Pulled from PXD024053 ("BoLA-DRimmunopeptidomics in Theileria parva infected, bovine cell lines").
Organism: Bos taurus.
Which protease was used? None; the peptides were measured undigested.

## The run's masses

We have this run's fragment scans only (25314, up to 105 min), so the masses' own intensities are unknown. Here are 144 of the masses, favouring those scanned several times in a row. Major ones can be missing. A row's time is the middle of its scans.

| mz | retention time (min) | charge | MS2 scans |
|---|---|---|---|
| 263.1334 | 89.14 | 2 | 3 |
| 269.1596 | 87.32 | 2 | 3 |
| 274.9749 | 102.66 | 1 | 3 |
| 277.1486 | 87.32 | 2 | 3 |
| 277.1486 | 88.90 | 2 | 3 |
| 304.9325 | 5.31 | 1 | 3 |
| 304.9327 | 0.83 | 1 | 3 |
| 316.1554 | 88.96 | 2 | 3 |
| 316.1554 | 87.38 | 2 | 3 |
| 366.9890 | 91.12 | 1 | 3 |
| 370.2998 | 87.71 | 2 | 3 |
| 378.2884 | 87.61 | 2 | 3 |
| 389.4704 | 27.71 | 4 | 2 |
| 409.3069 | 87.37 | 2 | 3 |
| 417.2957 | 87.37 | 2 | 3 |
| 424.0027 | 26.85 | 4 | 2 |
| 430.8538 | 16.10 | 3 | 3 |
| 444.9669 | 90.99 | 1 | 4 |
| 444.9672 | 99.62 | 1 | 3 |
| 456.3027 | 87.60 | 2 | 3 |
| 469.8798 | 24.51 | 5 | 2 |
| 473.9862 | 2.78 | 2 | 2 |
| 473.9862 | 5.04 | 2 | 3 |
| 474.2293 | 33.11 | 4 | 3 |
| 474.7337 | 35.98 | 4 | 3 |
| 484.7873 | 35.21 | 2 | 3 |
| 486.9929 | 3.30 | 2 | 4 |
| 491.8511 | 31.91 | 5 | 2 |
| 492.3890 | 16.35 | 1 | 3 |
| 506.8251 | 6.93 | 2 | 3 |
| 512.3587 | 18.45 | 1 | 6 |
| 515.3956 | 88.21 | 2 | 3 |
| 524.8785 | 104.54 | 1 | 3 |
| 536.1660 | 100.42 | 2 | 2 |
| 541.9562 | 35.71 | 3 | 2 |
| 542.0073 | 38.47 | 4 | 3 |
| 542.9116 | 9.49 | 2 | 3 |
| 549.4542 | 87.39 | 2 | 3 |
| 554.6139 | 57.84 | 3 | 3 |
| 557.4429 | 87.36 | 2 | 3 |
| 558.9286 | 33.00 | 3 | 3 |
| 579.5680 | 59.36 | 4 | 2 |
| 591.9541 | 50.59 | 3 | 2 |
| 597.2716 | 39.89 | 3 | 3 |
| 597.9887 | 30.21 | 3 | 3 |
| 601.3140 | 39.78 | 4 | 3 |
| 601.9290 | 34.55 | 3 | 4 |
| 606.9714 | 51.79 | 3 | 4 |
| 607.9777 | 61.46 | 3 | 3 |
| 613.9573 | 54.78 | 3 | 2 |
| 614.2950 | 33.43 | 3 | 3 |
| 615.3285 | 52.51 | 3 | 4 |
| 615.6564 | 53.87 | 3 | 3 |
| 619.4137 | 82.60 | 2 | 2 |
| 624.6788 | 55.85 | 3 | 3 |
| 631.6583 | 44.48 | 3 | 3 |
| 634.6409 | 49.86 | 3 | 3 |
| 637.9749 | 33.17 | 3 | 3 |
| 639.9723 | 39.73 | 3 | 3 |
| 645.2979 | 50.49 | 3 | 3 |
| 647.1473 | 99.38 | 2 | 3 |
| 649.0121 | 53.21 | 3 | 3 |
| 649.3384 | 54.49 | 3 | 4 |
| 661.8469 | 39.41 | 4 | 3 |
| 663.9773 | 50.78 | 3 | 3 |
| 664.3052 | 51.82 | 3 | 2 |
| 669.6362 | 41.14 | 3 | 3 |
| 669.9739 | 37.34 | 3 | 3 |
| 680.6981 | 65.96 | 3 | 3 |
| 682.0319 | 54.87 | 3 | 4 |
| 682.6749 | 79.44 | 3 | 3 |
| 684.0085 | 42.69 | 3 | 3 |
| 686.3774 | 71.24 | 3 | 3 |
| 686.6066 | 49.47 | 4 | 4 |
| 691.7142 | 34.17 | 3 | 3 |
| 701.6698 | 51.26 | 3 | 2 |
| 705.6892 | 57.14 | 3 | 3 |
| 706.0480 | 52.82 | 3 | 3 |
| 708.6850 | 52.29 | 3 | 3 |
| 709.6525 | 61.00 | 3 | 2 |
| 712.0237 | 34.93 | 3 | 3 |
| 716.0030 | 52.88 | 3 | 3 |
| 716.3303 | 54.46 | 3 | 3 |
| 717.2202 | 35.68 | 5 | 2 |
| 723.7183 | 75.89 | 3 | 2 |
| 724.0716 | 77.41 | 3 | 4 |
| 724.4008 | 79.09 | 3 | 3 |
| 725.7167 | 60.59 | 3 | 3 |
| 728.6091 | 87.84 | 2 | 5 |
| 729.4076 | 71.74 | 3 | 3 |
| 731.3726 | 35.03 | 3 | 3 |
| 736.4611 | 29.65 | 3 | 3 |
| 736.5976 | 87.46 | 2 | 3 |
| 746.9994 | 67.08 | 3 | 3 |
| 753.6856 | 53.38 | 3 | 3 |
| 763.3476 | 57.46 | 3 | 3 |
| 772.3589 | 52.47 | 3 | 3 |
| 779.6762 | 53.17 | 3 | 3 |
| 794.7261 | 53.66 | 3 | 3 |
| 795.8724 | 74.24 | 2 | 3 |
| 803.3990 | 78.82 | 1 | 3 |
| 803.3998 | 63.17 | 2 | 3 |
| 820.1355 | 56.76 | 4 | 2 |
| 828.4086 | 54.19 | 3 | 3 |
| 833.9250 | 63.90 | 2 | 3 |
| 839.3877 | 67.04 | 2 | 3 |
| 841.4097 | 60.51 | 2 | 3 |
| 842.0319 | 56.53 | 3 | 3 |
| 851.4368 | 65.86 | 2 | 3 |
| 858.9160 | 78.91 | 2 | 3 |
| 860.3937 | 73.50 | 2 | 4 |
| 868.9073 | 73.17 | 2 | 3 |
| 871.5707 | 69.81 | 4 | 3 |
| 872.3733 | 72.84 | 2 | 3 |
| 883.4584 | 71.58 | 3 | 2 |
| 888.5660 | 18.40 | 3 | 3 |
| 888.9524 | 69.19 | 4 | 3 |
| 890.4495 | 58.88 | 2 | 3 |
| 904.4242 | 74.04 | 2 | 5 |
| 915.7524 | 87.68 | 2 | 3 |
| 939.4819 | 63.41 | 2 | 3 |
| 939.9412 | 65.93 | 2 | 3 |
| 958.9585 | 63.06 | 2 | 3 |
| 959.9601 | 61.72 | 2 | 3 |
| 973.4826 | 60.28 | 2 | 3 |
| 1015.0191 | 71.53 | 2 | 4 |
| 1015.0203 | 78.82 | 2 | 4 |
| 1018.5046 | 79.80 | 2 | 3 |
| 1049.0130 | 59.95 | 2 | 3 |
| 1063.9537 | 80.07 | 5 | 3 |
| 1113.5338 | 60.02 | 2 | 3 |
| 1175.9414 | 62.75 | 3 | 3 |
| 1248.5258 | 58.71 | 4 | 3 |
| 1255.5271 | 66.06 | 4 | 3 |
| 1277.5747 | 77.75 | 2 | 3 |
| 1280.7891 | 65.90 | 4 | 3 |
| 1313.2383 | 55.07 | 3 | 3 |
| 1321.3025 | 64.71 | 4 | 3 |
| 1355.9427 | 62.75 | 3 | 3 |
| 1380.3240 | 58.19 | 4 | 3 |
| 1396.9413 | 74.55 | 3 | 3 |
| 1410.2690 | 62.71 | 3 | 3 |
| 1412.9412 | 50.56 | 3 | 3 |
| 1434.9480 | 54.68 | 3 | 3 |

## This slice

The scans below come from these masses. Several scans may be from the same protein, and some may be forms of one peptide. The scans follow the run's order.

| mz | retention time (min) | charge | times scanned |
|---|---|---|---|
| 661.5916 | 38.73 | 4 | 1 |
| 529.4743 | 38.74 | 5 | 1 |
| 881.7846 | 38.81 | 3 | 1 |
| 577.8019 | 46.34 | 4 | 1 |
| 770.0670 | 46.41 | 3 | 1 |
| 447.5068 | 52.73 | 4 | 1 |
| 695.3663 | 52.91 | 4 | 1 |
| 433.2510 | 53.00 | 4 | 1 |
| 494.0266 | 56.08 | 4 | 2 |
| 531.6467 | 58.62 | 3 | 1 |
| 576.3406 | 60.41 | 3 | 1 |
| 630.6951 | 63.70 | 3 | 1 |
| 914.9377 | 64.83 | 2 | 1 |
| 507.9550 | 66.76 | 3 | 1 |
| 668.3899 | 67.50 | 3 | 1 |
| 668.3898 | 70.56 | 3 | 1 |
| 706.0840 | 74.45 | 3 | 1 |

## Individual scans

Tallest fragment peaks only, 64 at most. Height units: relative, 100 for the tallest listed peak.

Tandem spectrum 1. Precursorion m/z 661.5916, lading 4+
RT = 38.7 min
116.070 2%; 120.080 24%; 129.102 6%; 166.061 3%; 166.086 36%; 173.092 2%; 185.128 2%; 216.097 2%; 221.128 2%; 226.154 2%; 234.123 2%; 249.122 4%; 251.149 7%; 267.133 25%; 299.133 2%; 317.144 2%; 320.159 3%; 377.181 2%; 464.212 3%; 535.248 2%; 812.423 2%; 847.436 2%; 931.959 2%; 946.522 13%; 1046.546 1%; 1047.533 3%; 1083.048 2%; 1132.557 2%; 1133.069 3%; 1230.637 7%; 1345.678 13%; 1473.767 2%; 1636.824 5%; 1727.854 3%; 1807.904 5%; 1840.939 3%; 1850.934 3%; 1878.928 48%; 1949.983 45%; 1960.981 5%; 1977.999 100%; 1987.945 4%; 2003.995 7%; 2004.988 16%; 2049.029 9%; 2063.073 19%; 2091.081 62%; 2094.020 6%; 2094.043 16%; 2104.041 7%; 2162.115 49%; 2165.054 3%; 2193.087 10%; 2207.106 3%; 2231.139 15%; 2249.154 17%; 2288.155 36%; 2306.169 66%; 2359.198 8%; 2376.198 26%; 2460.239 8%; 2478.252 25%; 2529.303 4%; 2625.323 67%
Annotation: 166.086 is y1 +F; 267.133 is y2 +T; 1133.069 is y21²⁺; 251.149 is b2 +IH; 946.522 is b8; 1230.637 is b10 +FH; 1345.678 is b11 +D; 1473.767 is b12 +K; 1636.824 is b13 +Y; 847.436 is b14²⁺ +G; 1807.904 is b15 +N; 1878.928 is b16 +A; 1977.999 is b17 +V; 2091.081 is b18 +L; 2162.115 is b19 +A; 2249.154 is b20 +S; 2306.169 is b21 +G; 2478.252 is b23 +AT; 249.122 is y2-H2O; 320.159 is y3-H2O; 377.181 is y4-H2O; 464.212 is y5-H2O; 535.248 is y6-H2O; 1960.981 is b17-NH3; 2231.139 is b20-H2O; 2288.155 is b21-H2O; 2359.198 is b22-H2O; 2460.239 is b23-H2O; 1850.934 is a16; 2063.073 is a18; 173.092 is AT internal; 185.128 is LA internal; 216.097 is ASG internal; 317.144 is SGAT internal; 120.080 is imm(F)
Likeliest peptide: IHQKRAPDFHDKYGNAVLASGATF
ID confidence: confident, 99%

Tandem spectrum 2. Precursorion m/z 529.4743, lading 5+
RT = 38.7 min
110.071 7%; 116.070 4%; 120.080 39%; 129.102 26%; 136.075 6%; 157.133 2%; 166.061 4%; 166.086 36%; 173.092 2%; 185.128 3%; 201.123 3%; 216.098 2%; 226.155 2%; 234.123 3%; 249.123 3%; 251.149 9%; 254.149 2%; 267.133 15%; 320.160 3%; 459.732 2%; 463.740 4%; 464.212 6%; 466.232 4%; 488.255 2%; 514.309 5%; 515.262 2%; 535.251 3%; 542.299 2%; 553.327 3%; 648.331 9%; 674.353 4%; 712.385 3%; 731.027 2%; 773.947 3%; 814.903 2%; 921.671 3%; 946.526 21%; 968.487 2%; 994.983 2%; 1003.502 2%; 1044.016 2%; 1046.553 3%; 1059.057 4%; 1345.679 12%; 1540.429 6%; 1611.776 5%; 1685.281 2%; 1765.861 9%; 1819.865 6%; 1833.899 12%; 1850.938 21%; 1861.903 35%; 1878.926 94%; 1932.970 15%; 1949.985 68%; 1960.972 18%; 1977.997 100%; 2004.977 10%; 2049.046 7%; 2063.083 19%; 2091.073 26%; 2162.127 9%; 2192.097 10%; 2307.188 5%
The same neutral mass as scan 1, at another charge and at about the same time. Recurring here: scan 1's b8, b11, b16, b17, b18, b19, y1 and y2.
Annotation: 166.086 is y1 +F; 267.133 is y2 +T; 251.149 is b2 +IH; 946.526 is b8; 1345.679 is b11 +FHD; 1878.926 is b16; 1977.997 is b17 +V; 2091.073 is b18 +L; 2162.127 is b19 +A; 249.123 is y2-H2O; 320.160 is y3-H2O; 464.212 is y5-H2O; 535.251 is y6-H2O; 648.331 is y7-H2O; 1861.903 is b16-NH3; 1960.972 is b17-NH3; 1850.938 is a16; 2063.083 is a18; 157.133 is LA-CO internal; 173.092 is AT internal; 185.128 is LA internal; 216.098 is ASG internal; 110.071 is imm(H); 120.080 is imm(F); 136.075 is imm(Y)
Likeliest peptide: IHQKRAPDFHDKYGNAVLASGATF
ID confidence: fairly confident, 90%

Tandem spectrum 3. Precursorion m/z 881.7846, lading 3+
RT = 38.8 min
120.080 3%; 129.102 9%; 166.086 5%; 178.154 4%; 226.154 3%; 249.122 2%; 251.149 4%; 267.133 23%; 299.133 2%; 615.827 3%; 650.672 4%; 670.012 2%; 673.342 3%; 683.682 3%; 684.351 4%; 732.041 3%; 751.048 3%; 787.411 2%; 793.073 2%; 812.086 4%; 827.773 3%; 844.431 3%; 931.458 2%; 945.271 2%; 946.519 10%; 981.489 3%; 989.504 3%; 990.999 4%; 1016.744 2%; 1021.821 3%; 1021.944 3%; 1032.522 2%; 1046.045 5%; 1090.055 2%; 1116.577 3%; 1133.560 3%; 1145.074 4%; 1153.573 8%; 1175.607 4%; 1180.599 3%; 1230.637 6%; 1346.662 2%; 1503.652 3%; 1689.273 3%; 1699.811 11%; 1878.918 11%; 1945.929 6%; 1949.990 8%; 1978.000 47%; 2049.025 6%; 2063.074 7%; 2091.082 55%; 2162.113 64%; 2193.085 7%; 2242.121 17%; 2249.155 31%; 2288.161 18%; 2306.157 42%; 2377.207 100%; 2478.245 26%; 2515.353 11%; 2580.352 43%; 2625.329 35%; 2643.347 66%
The same neutral mass as scan 2, in a different charge state and at about the same time. Recurring here: scan 2's b2, b8, b16, b17, b18, b19, y1 and y2.
Annotation: 166.086 is y1 +F; 267.133 is y2 +T; 251.149 is b2 +IH; 946.519 is b8; 1230.637 is b10 +FH; 615.827 is b10²⁺; 673.342 is b11²⁺ +D; 1878.918 is b16; 1978.000 is b17 +V; 989.504 is b17²⁺; 2091.082 is b18 +L; 1046.045 is b18²⁺; 2162.113 is b19 +A; 2249.155 is b20 +S; 2306.157 is b21 +G; 2377.207 is b22 +A; 2478.245 is b23 +T; 249.122 is y2-H2O; 931.458 is b16-NH3²⁺; 1116.577 is b20-NH3²⁺; 2288.161 is b21-H2O; 1145.074 is b21-NH3²⁺; 1180.599 is b22-NH3²⁺; 2063.074 is a18; 2643.347 is p; 120.080 is imm(F)
Likeliest peptide: IHQKRAPDFHDKYGNAVLASGATF
ID confidence: confident, 99%

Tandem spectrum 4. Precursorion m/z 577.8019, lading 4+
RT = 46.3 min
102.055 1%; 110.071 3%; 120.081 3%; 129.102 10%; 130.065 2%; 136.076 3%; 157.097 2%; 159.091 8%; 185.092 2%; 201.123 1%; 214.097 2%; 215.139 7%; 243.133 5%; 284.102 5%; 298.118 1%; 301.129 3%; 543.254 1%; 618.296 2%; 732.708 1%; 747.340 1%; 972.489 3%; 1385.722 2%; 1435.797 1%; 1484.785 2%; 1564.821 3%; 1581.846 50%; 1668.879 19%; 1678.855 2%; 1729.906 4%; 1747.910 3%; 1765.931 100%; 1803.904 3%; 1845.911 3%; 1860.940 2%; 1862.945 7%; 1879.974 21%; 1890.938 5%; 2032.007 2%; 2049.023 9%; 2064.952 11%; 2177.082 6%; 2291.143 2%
Annotation: 618.296 is y4; 747.340 is y5 +E; 972.489 is y7 +PK; 1385.722 is y11; 1484.785 is y12 +V; 1581.846 is y13 +P; 1668.879 is y14 +S; 1765.931 is y15 +P; 1879.974 is y16 +N; 243.133 is b2 +IE; 543.254 is b4 +WN; 1564.821 is y13-NH3; 1747.910 is y15-H2O; 1862.945 is y16-NH3; 2049.023 is y17-NH3; 2177.082 is y18-H2O; 215.139 is a2; 129.102 is VG-CO internal; 157.097 is VG internal; 185.092 is PS internal; 201.123 is VT internal; 301.129 is WN internal; 102.055 is imm(E); 159.091 is imm(W)
Likeliest peptide: IEWNPSPVGRVTPKEWREQ
ID confidence: confident, 99%

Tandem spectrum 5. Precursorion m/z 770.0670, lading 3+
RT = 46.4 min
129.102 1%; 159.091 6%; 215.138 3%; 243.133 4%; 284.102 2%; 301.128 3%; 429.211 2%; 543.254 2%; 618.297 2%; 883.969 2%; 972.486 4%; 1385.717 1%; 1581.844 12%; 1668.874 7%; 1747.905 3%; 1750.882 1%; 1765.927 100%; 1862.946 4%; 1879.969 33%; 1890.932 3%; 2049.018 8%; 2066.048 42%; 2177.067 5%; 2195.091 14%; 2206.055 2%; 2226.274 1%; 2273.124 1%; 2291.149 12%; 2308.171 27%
Same neutral mass as scan 4, in a different charge state and at about the same time. Shared peaks include scan 4's b4, y4, y7, y11, y13, y14, y15 and y16.
Annotation: 618.297 is y4; 972.486 is y7 +PKE; 1385.717 is y11; 1581.844 is y13 +PV; 1668.874 is y14 +S; 1765.927 is y15 +P; 1879.969 is y16 +N; 2066.048 is y17 +W; 2195.091 is y18 +E; 243.133 is b2 +IE; 429.211 is b3 +W; 543.254 is b4 +N; 1747.905 is y15-H2O; 1862.946 is y16-NH3; 2049.018 is y17-NH3; 2177.067 is y18-H2O; 215.138 is a2; 2308.171 is p; 301.128 is WN internal; 159.091 is imm(W)
Likeliest peptide: IEWNPSPVGRVTPKEWREQ
ID confidence: confident, 99%

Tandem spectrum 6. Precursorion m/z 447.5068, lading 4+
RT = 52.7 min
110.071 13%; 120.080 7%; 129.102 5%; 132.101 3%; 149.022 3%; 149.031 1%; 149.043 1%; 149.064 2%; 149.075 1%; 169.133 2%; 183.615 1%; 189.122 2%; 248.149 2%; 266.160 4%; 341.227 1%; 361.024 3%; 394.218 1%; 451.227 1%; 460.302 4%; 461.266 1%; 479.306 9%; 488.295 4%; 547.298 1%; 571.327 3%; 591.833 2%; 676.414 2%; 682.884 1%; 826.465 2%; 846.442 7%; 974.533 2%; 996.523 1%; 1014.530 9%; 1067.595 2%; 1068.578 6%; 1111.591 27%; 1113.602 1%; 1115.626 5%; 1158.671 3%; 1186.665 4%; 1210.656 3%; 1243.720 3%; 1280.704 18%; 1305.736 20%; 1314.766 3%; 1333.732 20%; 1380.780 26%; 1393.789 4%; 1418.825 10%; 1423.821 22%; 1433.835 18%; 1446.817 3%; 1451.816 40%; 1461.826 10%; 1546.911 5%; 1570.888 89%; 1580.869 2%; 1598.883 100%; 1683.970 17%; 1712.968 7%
Annotation: 189.122 is y2 +LG; 676.414 is y6; 1280.704 is y11; 1393.789 is y12 +L; 266.160 is b2 +HK; 394.218 is b4 +GA; 826.465 is b7 +LYR; 1111.591 is b10 +IGD; 1380.780 is b12 +LR; 1451.816 is b13 +A; 1598.883 is b14 +F; 571.327 is b15³⁺ +L; 1446.817 is y13-H2O; 248.149 is b2-H2O; 547.298 is b10-H2O²⁺; 1580.869 is b14-H2O; 1423.821 is a13; 1570.888 is a14; 341.227 is LRA internal; 488.295 is LRAF internal; 110.071 is imm(H); 120.080 is imm(F)
Likeliest peptide: HKGALYRIGDLRAFLG
ID confidence: confident, 99%

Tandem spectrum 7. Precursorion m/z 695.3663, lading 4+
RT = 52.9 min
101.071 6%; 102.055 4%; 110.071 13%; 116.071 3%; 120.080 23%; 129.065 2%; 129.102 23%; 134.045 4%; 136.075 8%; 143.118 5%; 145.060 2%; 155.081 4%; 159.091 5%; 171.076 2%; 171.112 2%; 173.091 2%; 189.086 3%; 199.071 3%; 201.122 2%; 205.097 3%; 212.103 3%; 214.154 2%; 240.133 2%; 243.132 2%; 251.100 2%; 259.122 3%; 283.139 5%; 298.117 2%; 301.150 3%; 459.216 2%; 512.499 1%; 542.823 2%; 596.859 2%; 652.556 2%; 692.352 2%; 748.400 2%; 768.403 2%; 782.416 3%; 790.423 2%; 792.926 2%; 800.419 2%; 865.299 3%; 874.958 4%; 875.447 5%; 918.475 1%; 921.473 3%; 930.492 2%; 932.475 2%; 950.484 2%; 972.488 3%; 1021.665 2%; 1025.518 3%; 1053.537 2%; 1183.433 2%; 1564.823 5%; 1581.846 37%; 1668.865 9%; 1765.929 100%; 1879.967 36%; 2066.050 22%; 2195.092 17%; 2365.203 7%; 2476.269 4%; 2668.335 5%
Against scan 5, the neutral mass is about 470.26 Da heavier. Recurring here: that scan's y7, y13, y14, y15, y16, y17 and y18.
Annotation: 972.488 is y7; 1581.846 is y13; 1668.865 is y14 +S; 1765.929 is y15 +P; 1879.967 is y16 +N; 2066.050 is y17 +W; 2195.092 is y18 +E; 2365.203 is y20 +GI; 173.091 is b2 +AT; 301.150 is b3 +Q; 129.065 is y1-H2O; 1564.823 is y13-NH3; 782.416 is y13-H2O²⁺; 874.958 is y15-NH3²⁺; 155.081 is b2-H2O; 283.139 is b3-H2O; 143.118 is IG-CO internal; 171.112 is IG internal; 201.122 is VT internal; 212.103 is NP internal; 243.132 is IE internal; 101.071 is imm(Q); 102.055 is imm(E); 159.091 is imm(W)
Likeliest peptide: ATQIGIEWNPSPVGRVTPKEWREQ
ID confidence: fairly confident, 90%

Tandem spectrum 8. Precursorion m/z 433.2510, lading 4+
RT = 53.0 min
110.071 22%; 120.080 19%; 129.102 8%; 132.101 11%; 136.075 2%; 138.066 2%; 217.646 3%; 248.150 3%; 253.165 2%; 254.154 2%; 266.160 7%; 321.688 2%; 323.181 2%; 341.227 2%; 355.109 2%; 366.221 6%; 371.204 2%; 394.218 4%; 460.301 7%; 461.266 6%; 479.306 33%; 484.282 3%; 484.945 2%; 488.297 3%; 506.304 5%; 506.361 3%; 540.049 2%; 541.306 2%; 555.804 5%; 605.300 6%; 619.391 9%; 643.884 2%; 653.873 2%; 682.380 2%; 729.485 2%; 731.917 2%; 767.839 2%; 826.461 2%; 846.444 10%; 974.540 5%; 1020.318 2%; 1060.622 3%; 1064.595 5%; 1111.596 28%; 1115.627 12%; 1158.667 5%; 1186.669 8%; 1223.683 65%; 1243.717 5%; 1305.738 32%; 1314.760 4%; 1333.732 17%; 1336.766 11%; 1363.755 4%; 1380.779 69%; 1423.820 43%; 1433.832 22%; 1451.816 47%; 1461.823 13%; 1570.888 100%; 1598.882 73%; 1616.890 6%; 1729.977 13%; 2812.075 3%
Compared with scan 6, this peptide measures about 57.02 Da lighter. The peaks in common include scan 6's b2, b4, b7, b10, b12, b13 and b14. Moved by the same mass: that scan's y2 to 132.101 (y1 here), y6 to 619.391 (y5 here), y11 to 1223.683 (y10 here), y12 to 1336.766 (y11 here).
Annotation: 132.101 is y1 +L; 506.304 is y4 +RAF; 619.391 is y5 +L; 1060.622 is y9; 1223.683 is y10 +Y; 1336.766 is y11 +L; 266.160 is b2 +HK; 323.181 is b3 +G; 394.218 is b4 +A; 254.154 is b5²⁺ +L; 826.461 is b7 +YR; 1111.596 is b10 +IGD; 371.204 is b10³⁺; 1380.779 is b12 +LR; 1451.816 is b13 +A; 1598.882 is b14 +F; 488.297 is y4-H2O; 248.150 is b2-H2O; 1363.755 is b12-NH3; 682.380 is b12-NH3²⁺; 366.221 is a4; 1423.820 is a13; 1570.888 is a14; 1729.977 is p; 341.227 is LRA internal; 110.071 is imm(H); 120.080 is imm(F); 136.075 is imm(Y)
Likeliest peptide: HKGALYRIGDLRAFL
ID confidence: confident, 99%

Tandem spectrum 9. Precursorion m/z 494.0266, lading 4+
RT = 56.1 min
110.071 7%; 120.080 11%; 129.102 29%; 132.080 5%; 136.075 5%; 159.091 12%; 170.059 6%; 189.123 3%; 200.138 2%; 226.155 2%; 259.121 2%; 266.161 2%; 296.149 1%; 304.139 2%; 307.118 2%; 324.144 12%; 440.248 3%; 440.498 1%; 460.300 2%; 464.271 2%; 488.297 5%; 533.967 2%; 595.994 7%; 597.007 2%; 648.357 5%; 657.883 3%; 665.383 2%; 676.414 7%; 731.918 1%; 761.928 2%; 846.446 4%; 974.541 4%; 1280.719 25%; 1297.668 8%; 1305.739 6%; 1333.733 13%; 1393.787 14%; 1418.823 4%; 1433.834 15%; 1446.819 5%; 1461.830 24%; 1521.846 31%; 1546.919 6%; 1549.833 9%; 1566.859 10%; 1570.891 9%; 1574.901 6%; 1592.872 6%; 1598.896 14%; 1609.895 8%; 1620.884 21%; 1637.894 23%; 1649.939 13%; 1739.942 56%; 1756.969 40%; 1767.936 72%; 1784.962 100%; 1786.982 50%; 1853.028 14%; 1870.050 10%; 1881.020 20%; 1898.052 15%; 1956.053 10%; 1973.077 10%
Against scan 6, the neutral mass is about 186.08 Da heavier. Recurring here: scan 6's y2, y6 and y12. Shifted by that mass: scan 6's b10 to 1297.668 (b11 here), b12 to 1566.859 (b13 here), b13 to 1637.894 (b14 here), b14 to 1784.962 (b15 here).
Annotation: 189.123 is y2 +LG; 676.414 is y6; 1393.787 is y12; 1521.846 is y14 +GA; 1649.939 is y15 +K; 324.144 is b2 +WH; 1297.668 is b11; 1566.859 is b13 +LR; 1637.894 is b14 +A; 1784.962 is b15 +F; 1898.052 is b16 +L; 1446.819 is y13-H2O; 1549.833 is b13-NH3; 1767.936 is b15-NH3; 1881.020 is b16-NH3; 296.149 is a2; 1609.895 is a14; 1756.969 is a15; 1870.050 is a16; 1973.077 is p; 266.161 is HK internal; 488.297 is LRAF internal; 110.071 is imm(H); 120.080 is imm(F); 136.075 is imm(Y); 159.091 is imm(W)
Likeliest peptide: WHKGALYRIGDLRAFLG
ID confidence: confident, 99%

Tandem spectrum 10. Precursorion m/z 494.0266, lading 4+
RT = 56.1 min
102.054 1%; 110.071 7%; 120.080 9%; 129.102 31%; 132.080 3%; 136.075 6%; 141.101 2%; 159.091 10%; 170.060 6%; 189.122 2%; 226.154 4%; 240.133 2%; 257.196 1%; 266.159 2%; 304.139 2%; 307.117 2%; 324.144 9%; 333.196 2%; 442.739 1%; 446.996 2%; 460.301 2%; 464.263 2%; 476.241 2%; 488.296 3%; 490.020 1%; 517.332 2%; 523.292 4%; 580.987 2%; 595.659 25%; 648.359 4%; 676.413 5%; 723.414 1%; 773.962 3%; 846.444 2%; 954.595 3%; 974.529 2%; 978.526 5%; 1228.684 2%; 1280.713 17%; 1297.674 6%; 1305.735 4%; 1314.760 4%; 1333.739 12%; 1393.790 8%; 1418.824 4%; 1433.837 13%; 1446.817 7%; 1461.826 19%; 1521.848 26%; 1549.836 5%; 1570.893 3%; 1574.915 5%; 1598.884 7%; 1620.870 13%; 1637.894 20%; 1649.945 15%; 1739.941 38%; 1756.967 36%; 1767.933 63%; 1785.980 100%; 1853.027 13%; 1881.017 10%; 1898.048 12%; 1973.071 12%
The same precursor as scan 9 and at about the same time. Recurring here: that scan's b11, b14, b16, y2, y6, y12, y14 and y15.
Annotation: 189.122 is y2 +LG; 676.413 is y6; 1280.713 is y11; 1393.790 is y12 +L; 1521.848 is y14 +GA; 1649.945 is y15 +K; 324.144 is b2 +WH; 1297.674 is b11; 1637.894 is b14 +LRA; 595.659 is b15³⁺ +F; 1898.048 is b16 +L; 1446.817 is y13-H2O; 1549.836 is b13-NH3; 1620.870 is b14-NH3; 1767.933 is b15-NH3; 1881.017 is b16-NH3; 1973.071 is p; 266.159 is HK internal; 488.296 is LRAF internal; 110.071 is imm(H); 120.080 is imm(F); 136.075 is imm(Y); 159.091 is imm(W)
Likeliest peptide: WHKGALYRIGDLRAFLG
ID confidence: confident, 99%

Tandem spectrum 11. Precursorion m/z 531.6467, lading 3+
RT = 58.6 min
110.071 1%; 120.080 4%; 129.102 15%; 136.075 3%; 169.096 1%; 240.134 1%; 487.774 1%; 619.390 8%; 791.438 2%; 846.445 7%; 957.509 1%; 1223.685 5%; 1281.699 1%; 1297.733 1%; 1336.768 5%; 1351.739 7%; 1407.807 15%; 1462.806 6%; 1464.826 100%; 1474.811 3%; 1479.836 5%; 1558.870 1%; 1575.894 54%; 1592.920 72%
Against scan 8, this peptide measures about 137.06 Da lighter. Recurring here: scan 8's y5, y10 and y11.
Annotation: 619.390 is y5; 791.438 is y7 +GD; 1223.685 is y10 +YRI; 1336.768 is y11 +L; 1407.807 is y12 +A; 1464.826 is y13 +G; 487.774 is b9²⁺; 169.096 is b2-NH3; 240.134 is b3-NH3; 120.080 is b3-H2O²⁺; 957.509 is b9-NH3; 1297.733 is b12-NH3; 1592.920 is p; 136.075 is imm(Y)
Likeliest peptide: KGALYRIGDLRAFL
ID confidence: fairly confident, 90%

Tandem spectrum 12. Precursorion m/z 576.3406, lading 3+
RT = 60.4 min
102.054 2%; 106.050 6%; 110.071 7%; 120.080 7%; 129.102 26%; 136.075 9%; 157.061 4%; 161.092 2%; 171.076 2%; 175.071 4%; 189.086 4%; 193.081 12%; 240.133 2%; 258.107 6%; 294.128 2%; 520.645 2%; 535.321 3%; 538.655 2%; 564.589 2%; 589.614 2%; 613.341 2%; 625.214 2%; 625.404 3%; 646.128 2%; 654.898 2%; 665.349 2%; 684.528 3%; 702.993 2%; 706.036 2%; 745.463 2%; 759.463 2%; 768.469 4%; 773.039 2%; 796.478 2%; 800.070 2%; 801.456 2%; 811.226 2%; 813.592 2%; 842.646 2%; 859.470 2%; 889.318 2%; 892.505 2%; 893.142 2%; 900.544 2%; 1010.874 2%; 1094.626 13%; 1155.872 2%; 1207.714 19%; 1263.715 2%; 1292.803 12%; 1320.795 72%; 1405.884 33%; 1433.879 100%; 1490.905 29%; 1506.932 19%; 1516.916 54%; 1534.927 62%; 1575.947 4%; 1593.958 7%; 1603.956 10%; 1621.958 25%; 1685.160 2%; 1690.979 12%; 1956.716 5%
Annotation: 106.050 is y1 +S; 193.081 is y2 +S; 294.128 is y3 +T; 625.404 is b5; 1094.626 is b9; 1207.714 is b10 +L; 1320.795 is b11 +L; 1433.879 is b12 +L; 1534.927 is b13 +T; 1621.958 is b14 +S; 175.071 is y2-H2O; 1516.916 is b13-H2O; 1603.956 is b14-H2O; 1292.803 is a11; 1405.884 is a12; 1506.932 is a13; 1593.958 is a14; 161.092 is TS-CO internal; 171.076 is TS-H2O internal; 189.086 is TS internal; 102.054 is imm(E)
Likeliest peptide: LRLLEPTRDLLLTSS
ID confidence: confident, 99%

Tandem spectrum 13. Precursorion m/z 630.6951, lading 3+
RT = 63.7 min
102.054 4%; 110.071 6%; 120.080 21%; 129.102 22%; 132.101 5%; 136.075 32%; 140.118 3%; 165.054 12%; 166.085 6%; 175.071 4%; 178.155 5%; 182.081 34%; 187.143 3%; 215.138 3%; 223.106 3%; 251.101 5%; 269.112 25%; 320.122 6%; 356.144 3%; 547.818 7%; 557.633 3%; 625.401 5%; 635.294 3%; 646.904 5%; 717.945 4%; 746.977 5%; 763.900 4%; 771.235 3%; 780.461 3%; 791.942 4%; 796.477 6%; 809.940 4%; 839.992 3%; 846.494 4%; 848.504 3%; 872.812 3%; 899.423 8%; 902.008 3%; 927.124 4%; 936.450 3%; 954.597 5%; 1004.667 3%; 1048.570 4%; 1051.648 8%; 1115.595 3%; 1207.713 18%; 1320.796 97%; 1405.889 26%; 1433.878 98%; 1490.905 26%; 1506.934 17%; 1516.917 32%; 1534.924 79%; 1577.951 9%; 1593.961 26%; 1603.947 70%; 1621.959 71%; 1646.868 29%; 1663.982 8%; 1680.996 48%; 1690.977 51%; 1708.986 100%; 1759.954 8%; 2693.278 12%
Relative to scan 12, this peptide measures about 163.06 Da heavier. Recurring here: that scan's b5, b10, b11, b12, b13 and b14. Shifted by that mass: scan 12's y1 to 269.112 (y2 here), y2 to 356.144 (y3 here).
Annotation: 182.081 is y1 +Y; 269.112 is y2 +S; 356.144 is y3 +S; 625.401 is b5; 547.818 is b9²⁺; 1207.713 is b10 +L; 1320.796 is b11 +L; 1433.878 is b12 +L; 1534.924 is b13 +T; 1621.959 is b14 +S; 1708.986 is b15 +S; 251.101 is y2-H2O; 1759.954 is y15-NH3; 1516.917 is b13-H2O; 1603.947 is b14-H2O; 1690.977 is b15-H2O; 1405.889 is a12; 1506.934 is a13; 1593.961 is a14; 1680.996 is a15; 175.071 is SS internal; 187.143 is LT-CO internal; 215.138 is LT internal; 102.054 is imm(E); 136.075 is imm(Y)
Likeliest peptide: LRLLEPTRDLLLTSSY
ID confidence: confident, 99%

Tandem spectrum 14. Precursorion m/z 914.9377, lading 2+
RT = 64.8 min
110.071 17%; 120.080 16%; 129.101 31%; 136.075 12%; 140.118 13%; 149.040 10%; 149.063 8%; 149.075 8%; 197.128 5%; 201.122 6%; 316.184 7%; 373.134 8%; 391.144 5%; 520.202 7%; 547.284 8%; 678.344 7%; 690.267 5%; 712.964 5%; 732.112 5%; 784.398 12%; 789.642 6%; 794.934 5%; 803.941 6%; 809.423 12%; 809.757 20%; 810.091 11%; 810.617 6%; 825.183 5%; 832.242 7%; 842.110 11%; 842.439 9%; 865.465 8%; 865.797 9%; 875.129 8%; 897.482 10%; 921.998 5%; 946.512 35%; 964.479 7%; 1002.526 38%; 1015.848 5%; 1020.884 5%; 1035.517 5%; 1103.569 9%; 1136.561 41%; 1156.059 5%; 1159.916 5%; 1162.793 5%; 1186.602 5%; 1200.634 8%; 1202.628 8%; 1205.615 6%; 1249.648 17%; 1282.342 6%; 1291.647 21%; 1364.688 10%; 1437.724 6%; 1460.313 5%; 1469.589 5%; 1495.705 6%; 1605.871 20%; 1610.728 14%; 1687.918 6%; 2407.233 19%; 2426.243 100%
Annotation: 678.344 is y6; 1002.526 is y9 +PNL; 1103.569 is y10 +T; 1291.647 is y12 +ST; 391.144 is b4; 1495.705 is b14; 1610.728 is b15 +D; 201.122 is y2-H2O; 1186.602 is y11-H2O; 373.134 is b4-H2O; 520.202 is b5-H2O; 120.080 is imm(F)
Likeliest peptide: STDSFSTTPNLKCLDLS
ID confidence: fairly confident, 90%

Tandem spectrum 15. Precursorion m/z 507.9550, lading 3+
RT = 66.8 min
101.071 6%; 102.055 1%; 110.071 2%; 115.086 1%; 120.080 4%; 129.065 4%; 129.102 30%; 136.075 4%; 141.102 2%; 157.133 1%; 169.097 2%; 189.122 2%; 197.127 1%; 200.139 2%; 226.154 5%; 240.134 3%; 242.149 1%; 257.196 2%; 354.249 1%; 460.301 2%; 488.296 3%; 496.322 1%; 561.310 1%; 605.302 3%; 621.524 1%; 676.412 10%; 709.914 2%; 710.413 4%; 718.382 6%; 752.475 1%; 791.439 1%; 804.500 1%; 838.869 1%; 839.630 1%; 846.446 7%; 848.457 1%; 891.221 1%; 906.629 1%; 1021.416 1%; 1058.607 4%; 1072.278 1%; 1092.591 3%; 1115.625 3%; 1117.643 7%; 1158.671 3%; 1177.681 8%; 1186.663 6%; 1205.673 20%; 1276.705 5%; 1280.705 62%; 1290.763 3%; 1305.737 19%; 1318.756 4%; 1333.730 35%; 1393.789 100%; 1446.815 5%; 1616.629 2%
Against scan 6, this peptide measures about 265.15 Da lighter. The peaks in common include that scan's y2, y6, y11 and y12. Shifted by that mass: that scan's b4 to 129.065 (b2 here), b7 to 561.310 (b5 here), b10 to 846.446 (b8 here), b12 to 1115.625 (b10 here), b13 to 1186.663 (b11 here).
Annotation: 189.122 is y2 +LG; 676.412 is y6; 791.439 is y7 +D; 848.457 is y8 +G; 1117.643 is y10 +RI; 1280.705 is y11 +Y; 1393.789 is y12 +L; 129.065 is b2 +GA; 242.149 is b3 +L; 561.310 is b5 +YR; 846.446 is b8 +IGD; 1115.625 is b10 +LR; 1186.663 is b11 +A; 1333.730 is b12 +F; 1446.815 is b13 +L; 101.071 is a2; 1158.671 is a11; 1305.737 is a12; 488.296 is LRAF internal; 120.080 is imm(F); 136.075 is imm(Y)
Likeliest peptide: GALYRIGDLRAFLG
ID confidence: confident, 99%

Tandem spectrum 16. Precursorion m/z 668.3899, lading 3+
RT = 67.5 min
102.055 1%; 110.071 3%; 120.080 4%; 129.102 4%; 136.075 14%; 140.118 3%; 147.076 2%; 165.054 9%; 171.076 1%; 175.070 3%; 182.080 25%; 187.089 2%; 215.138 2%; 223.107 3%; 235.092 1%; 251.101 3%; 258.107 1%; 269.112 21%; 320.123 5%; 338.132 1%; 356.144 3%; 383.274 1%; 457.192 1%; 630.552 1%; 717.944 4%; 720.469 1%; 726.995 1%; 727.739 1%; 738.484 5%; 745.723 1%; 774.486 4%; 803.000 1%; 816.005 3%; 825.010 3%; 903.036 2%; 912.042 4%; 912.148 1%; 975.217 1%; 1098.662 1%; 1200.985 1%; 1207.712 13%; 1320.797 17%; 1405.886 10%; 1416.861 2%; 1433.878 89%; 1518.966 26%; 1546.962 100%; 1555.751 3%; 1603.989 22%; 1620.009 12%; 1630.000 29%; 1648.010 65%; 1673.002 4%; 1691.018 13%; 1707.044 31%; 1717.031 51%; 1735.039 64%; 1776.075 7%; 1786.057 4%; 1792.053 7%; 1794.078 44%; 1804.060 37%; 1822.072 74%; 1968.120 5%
Compared with scan 13, the neutral mass is about 113.08 Da heavier. Recurring here: that scan's y1, y2 and y3. Shifted by that mass: that scan's b5 to 738.484 (b6 here), b10 to 1320.797 (b11 here), b11 to 1433.878 (b12 here), b12 to 1546.962 (b13 here), b13 to 1648.010 (b14 here).
Annotation: 182.080 is y1 +Y; 269.112 is y2 +S; 356.144 is y3 +S; 457.192 is y4 +T; 383.274 is b3 +ILR; 738.484 is b6 +LLE; 1207.712 is b10; 1320.797 is b11 +L; 1433.878 is b12 +L; 1546.962 is b13 +L; 1648.010 is b14 +T; 1735.039 is b15 +S; 1822.072 is b16 +S; 251.101 is y2-H2O; 338.132 is y3-H2O; 720.469 is b6-H2O; 1416.861 is b12-NH3; 1630.000 is b14-H2O; 1717.031 is b15-H2O; 1804.060 is b16-H2O; 1405.886 is a12; 1518.966 is a13; 1620.009 is a14; 1707.044 is a15; 1794.078 is a16; 147.076 is SS-CO internal; 175.070 is SS internal; 215.138 is LT internal; 102.055 is imm(E); 136.075 is imm(Y)
Likeliest peptide: ILRLLEPTRDLLLTSSY
ID confidence: confident, 99%

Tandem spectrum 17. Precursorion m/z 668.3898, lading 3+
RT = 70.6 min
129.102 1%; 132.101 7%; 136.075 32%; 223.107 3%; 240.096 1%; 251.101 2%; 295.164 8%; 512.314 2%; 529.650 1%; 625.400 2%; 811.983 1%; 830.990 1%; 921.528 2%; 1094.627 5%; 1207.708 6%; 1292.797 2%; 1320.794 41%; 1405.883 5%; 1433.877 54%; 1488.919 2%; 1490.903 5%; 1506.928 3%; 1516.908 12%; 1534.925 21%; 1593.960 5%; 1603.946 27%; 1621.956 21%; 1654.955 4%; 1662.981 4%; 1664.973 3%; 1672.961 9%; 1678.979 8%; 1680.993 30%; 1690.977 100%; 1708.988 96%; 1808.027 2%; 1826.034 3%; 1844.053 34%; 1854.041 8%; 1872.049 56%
Relative to scan 13, the neutral mass is about 113.08 Da heavier. Shared peaks include that scan's b5, b10, b11, b12, b13, b14 and b15. Shifted by that mass: scan 13's y1 to 295.164 (y2 here).
Annotation: 132.101 is y1 +L; 295.164 is y2 +Y; 625.400 is b5; 1094.627 is b9; 1207.708 is b10 +L; 1320.794 is b11 +L; 1433.877 is b12 +L; 1534.925 is b13 +T; 1621.956 is b14 +S; 1708.988 is b15 +S; 1872.049 is b16 +Y; 1516.908 is b13-H2O; 1603.946 is b14-H2O; 1690.977 is b15-H2O; 1854.041 is b16-H2O; 1292.797 is a11; 1405.883 is a12; 1506.928 is a13; 1593.960 is a14; 1680.993 is a15; 1844.053 is a16; 223.107 is SY-CO internal; 251.101 is SY internal; 512.314 is RLLE internal; 136.075 is imm(Y)
Likeliest peptide: LRLLEPTRDLLLTSSYL
ID confidence: confident, 99%

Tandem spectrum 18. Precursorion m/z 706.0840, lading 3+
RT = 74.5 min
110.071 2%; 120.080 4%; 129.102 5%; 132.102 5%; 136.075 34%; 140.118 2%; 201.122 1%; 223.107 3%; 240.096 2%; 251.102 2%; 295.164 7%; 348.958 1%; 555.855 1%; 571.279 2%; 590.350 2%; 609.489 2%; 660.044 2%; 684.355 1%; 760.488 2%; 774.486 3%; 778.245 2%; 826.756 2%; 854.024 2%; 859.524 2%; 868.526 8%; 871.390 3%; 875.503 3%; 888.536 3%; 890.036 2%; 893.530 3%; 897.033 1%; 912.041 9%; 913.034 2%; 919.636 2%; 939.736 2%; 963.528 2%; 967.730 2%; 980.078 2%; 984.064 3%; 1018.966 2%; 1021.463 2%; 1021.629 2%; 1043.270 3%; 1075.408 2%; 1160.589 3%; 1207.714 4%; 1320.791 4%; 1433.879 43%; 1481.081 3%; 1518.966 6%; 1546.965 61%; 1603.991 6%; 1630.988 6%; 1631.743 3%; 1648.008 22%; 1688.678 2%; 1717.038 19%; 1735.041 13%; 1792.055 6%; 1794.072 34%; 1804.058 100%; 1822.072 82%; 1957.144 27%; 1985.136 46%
Compared with scan 16, this peptide measures about 113.08 Da heavier. Shared peaks include scan 16's b10, b11, b12, b13, b14, b15 and b16. Moved by the same mass: scan 16's y1 to 295.164 (y2 here).
Annotation: 132.102 is y1 +L; 295.164 is y2 +Y; 1207.714 is b10; 1320.791 is b11 +L; 1433.879 is b12 +L; 1546.965 is b13 +L; 1648.008 is b14 +T; 1735.041 is b15 +S; 1822.072 is b16 +S; 1985.136 is b17 +Y; 1630.988 is b14-NH3; 1717.038 is b15-H2O; 1804.058 is b16-H2O; 984.064 is b17-H2O²⁺; 1518.966 is a13; 1794.072 is a16; 1957.144 is a17; 223.107 is SY-CO internal; 251.102 is SY internal; 136.075 is imm(Y)
Likeliest peptide: ILRLLEPTRDLLLTSSYL
ID confidence: fairly confident, 90%

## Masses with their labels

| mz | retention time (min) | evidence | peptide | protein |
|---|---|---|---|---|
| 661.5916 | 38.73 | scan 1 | IHQKRAPDFHDKYGNAVLASGATF | COX7B |
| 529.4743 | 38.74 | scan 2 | IHQKRAPDFHDKYGNAVLASGATF | COX7B |
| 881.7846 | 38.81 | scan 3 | IHQKRAPDFHDKYGNAVLASGATF | COX7B |
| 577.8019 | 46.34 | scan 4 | IEWNPSPVGRVTPKEWREQ | COX7B |
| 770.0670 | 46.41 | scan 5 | IEWNPSPVGRVTPKEWREQ | COX7B |
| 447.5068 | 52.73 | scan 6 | HKGALYRIGDLRAFLG | SLC3A2 |
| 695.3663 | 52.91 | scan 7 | ATQIGIEWNPSPVGRVTPKEWREQ | COX7B |
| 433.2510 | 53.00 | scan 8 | HKGALYRIGDLRAFL | SLC3A2 |
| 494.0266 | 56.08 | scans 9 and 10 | WHKGALYRIGDLRAFLG | SLC3A2 |
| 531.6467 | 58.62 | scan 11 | KGALYRIGDLRAFL | SLC3A2 |
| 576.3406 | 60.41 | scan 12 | LRLLEPTRDLLLTSS | SLC3A2 |
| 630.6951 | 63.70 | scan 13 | LRLLEPTRDLLLTSSY | SLC3A2 |
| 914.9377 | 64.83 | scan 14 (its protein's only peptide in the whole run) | STDSFSTTPNLKCLDLS | AMIGO2 (rests on one peptide) |
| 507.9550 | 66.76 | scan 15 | GALYRIGDLRAFLG | SLC3A2 |
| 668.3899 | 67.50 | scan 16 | ILRLLEPTRDLLLTSSY | SLC3A2 |
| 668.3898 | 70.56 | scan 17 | LRLLEPTRDLLLTSSYL | SLC3A2 |
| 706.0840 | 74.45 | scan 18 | ILRLLEPTRDLLLTSSYL | SLC3A2 |

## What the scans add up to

- Scans 1, 2, 3, 4, 5 and 7: 3 peptides of Cytochrome c oxidase subunit 7B, mitochondrial (COX7B, P13183). These scans cover residues 25-48 and 57-80 of its 80 residues.
- Scans 6, 8, 9, 10, 11, 12, 13, 15, 16, 17 and 18: 10 peptides of SLC3A2 protein (SLC3A2, Q08DL0). These scans cover residues 160-176 and 330-347 of its 572 residues.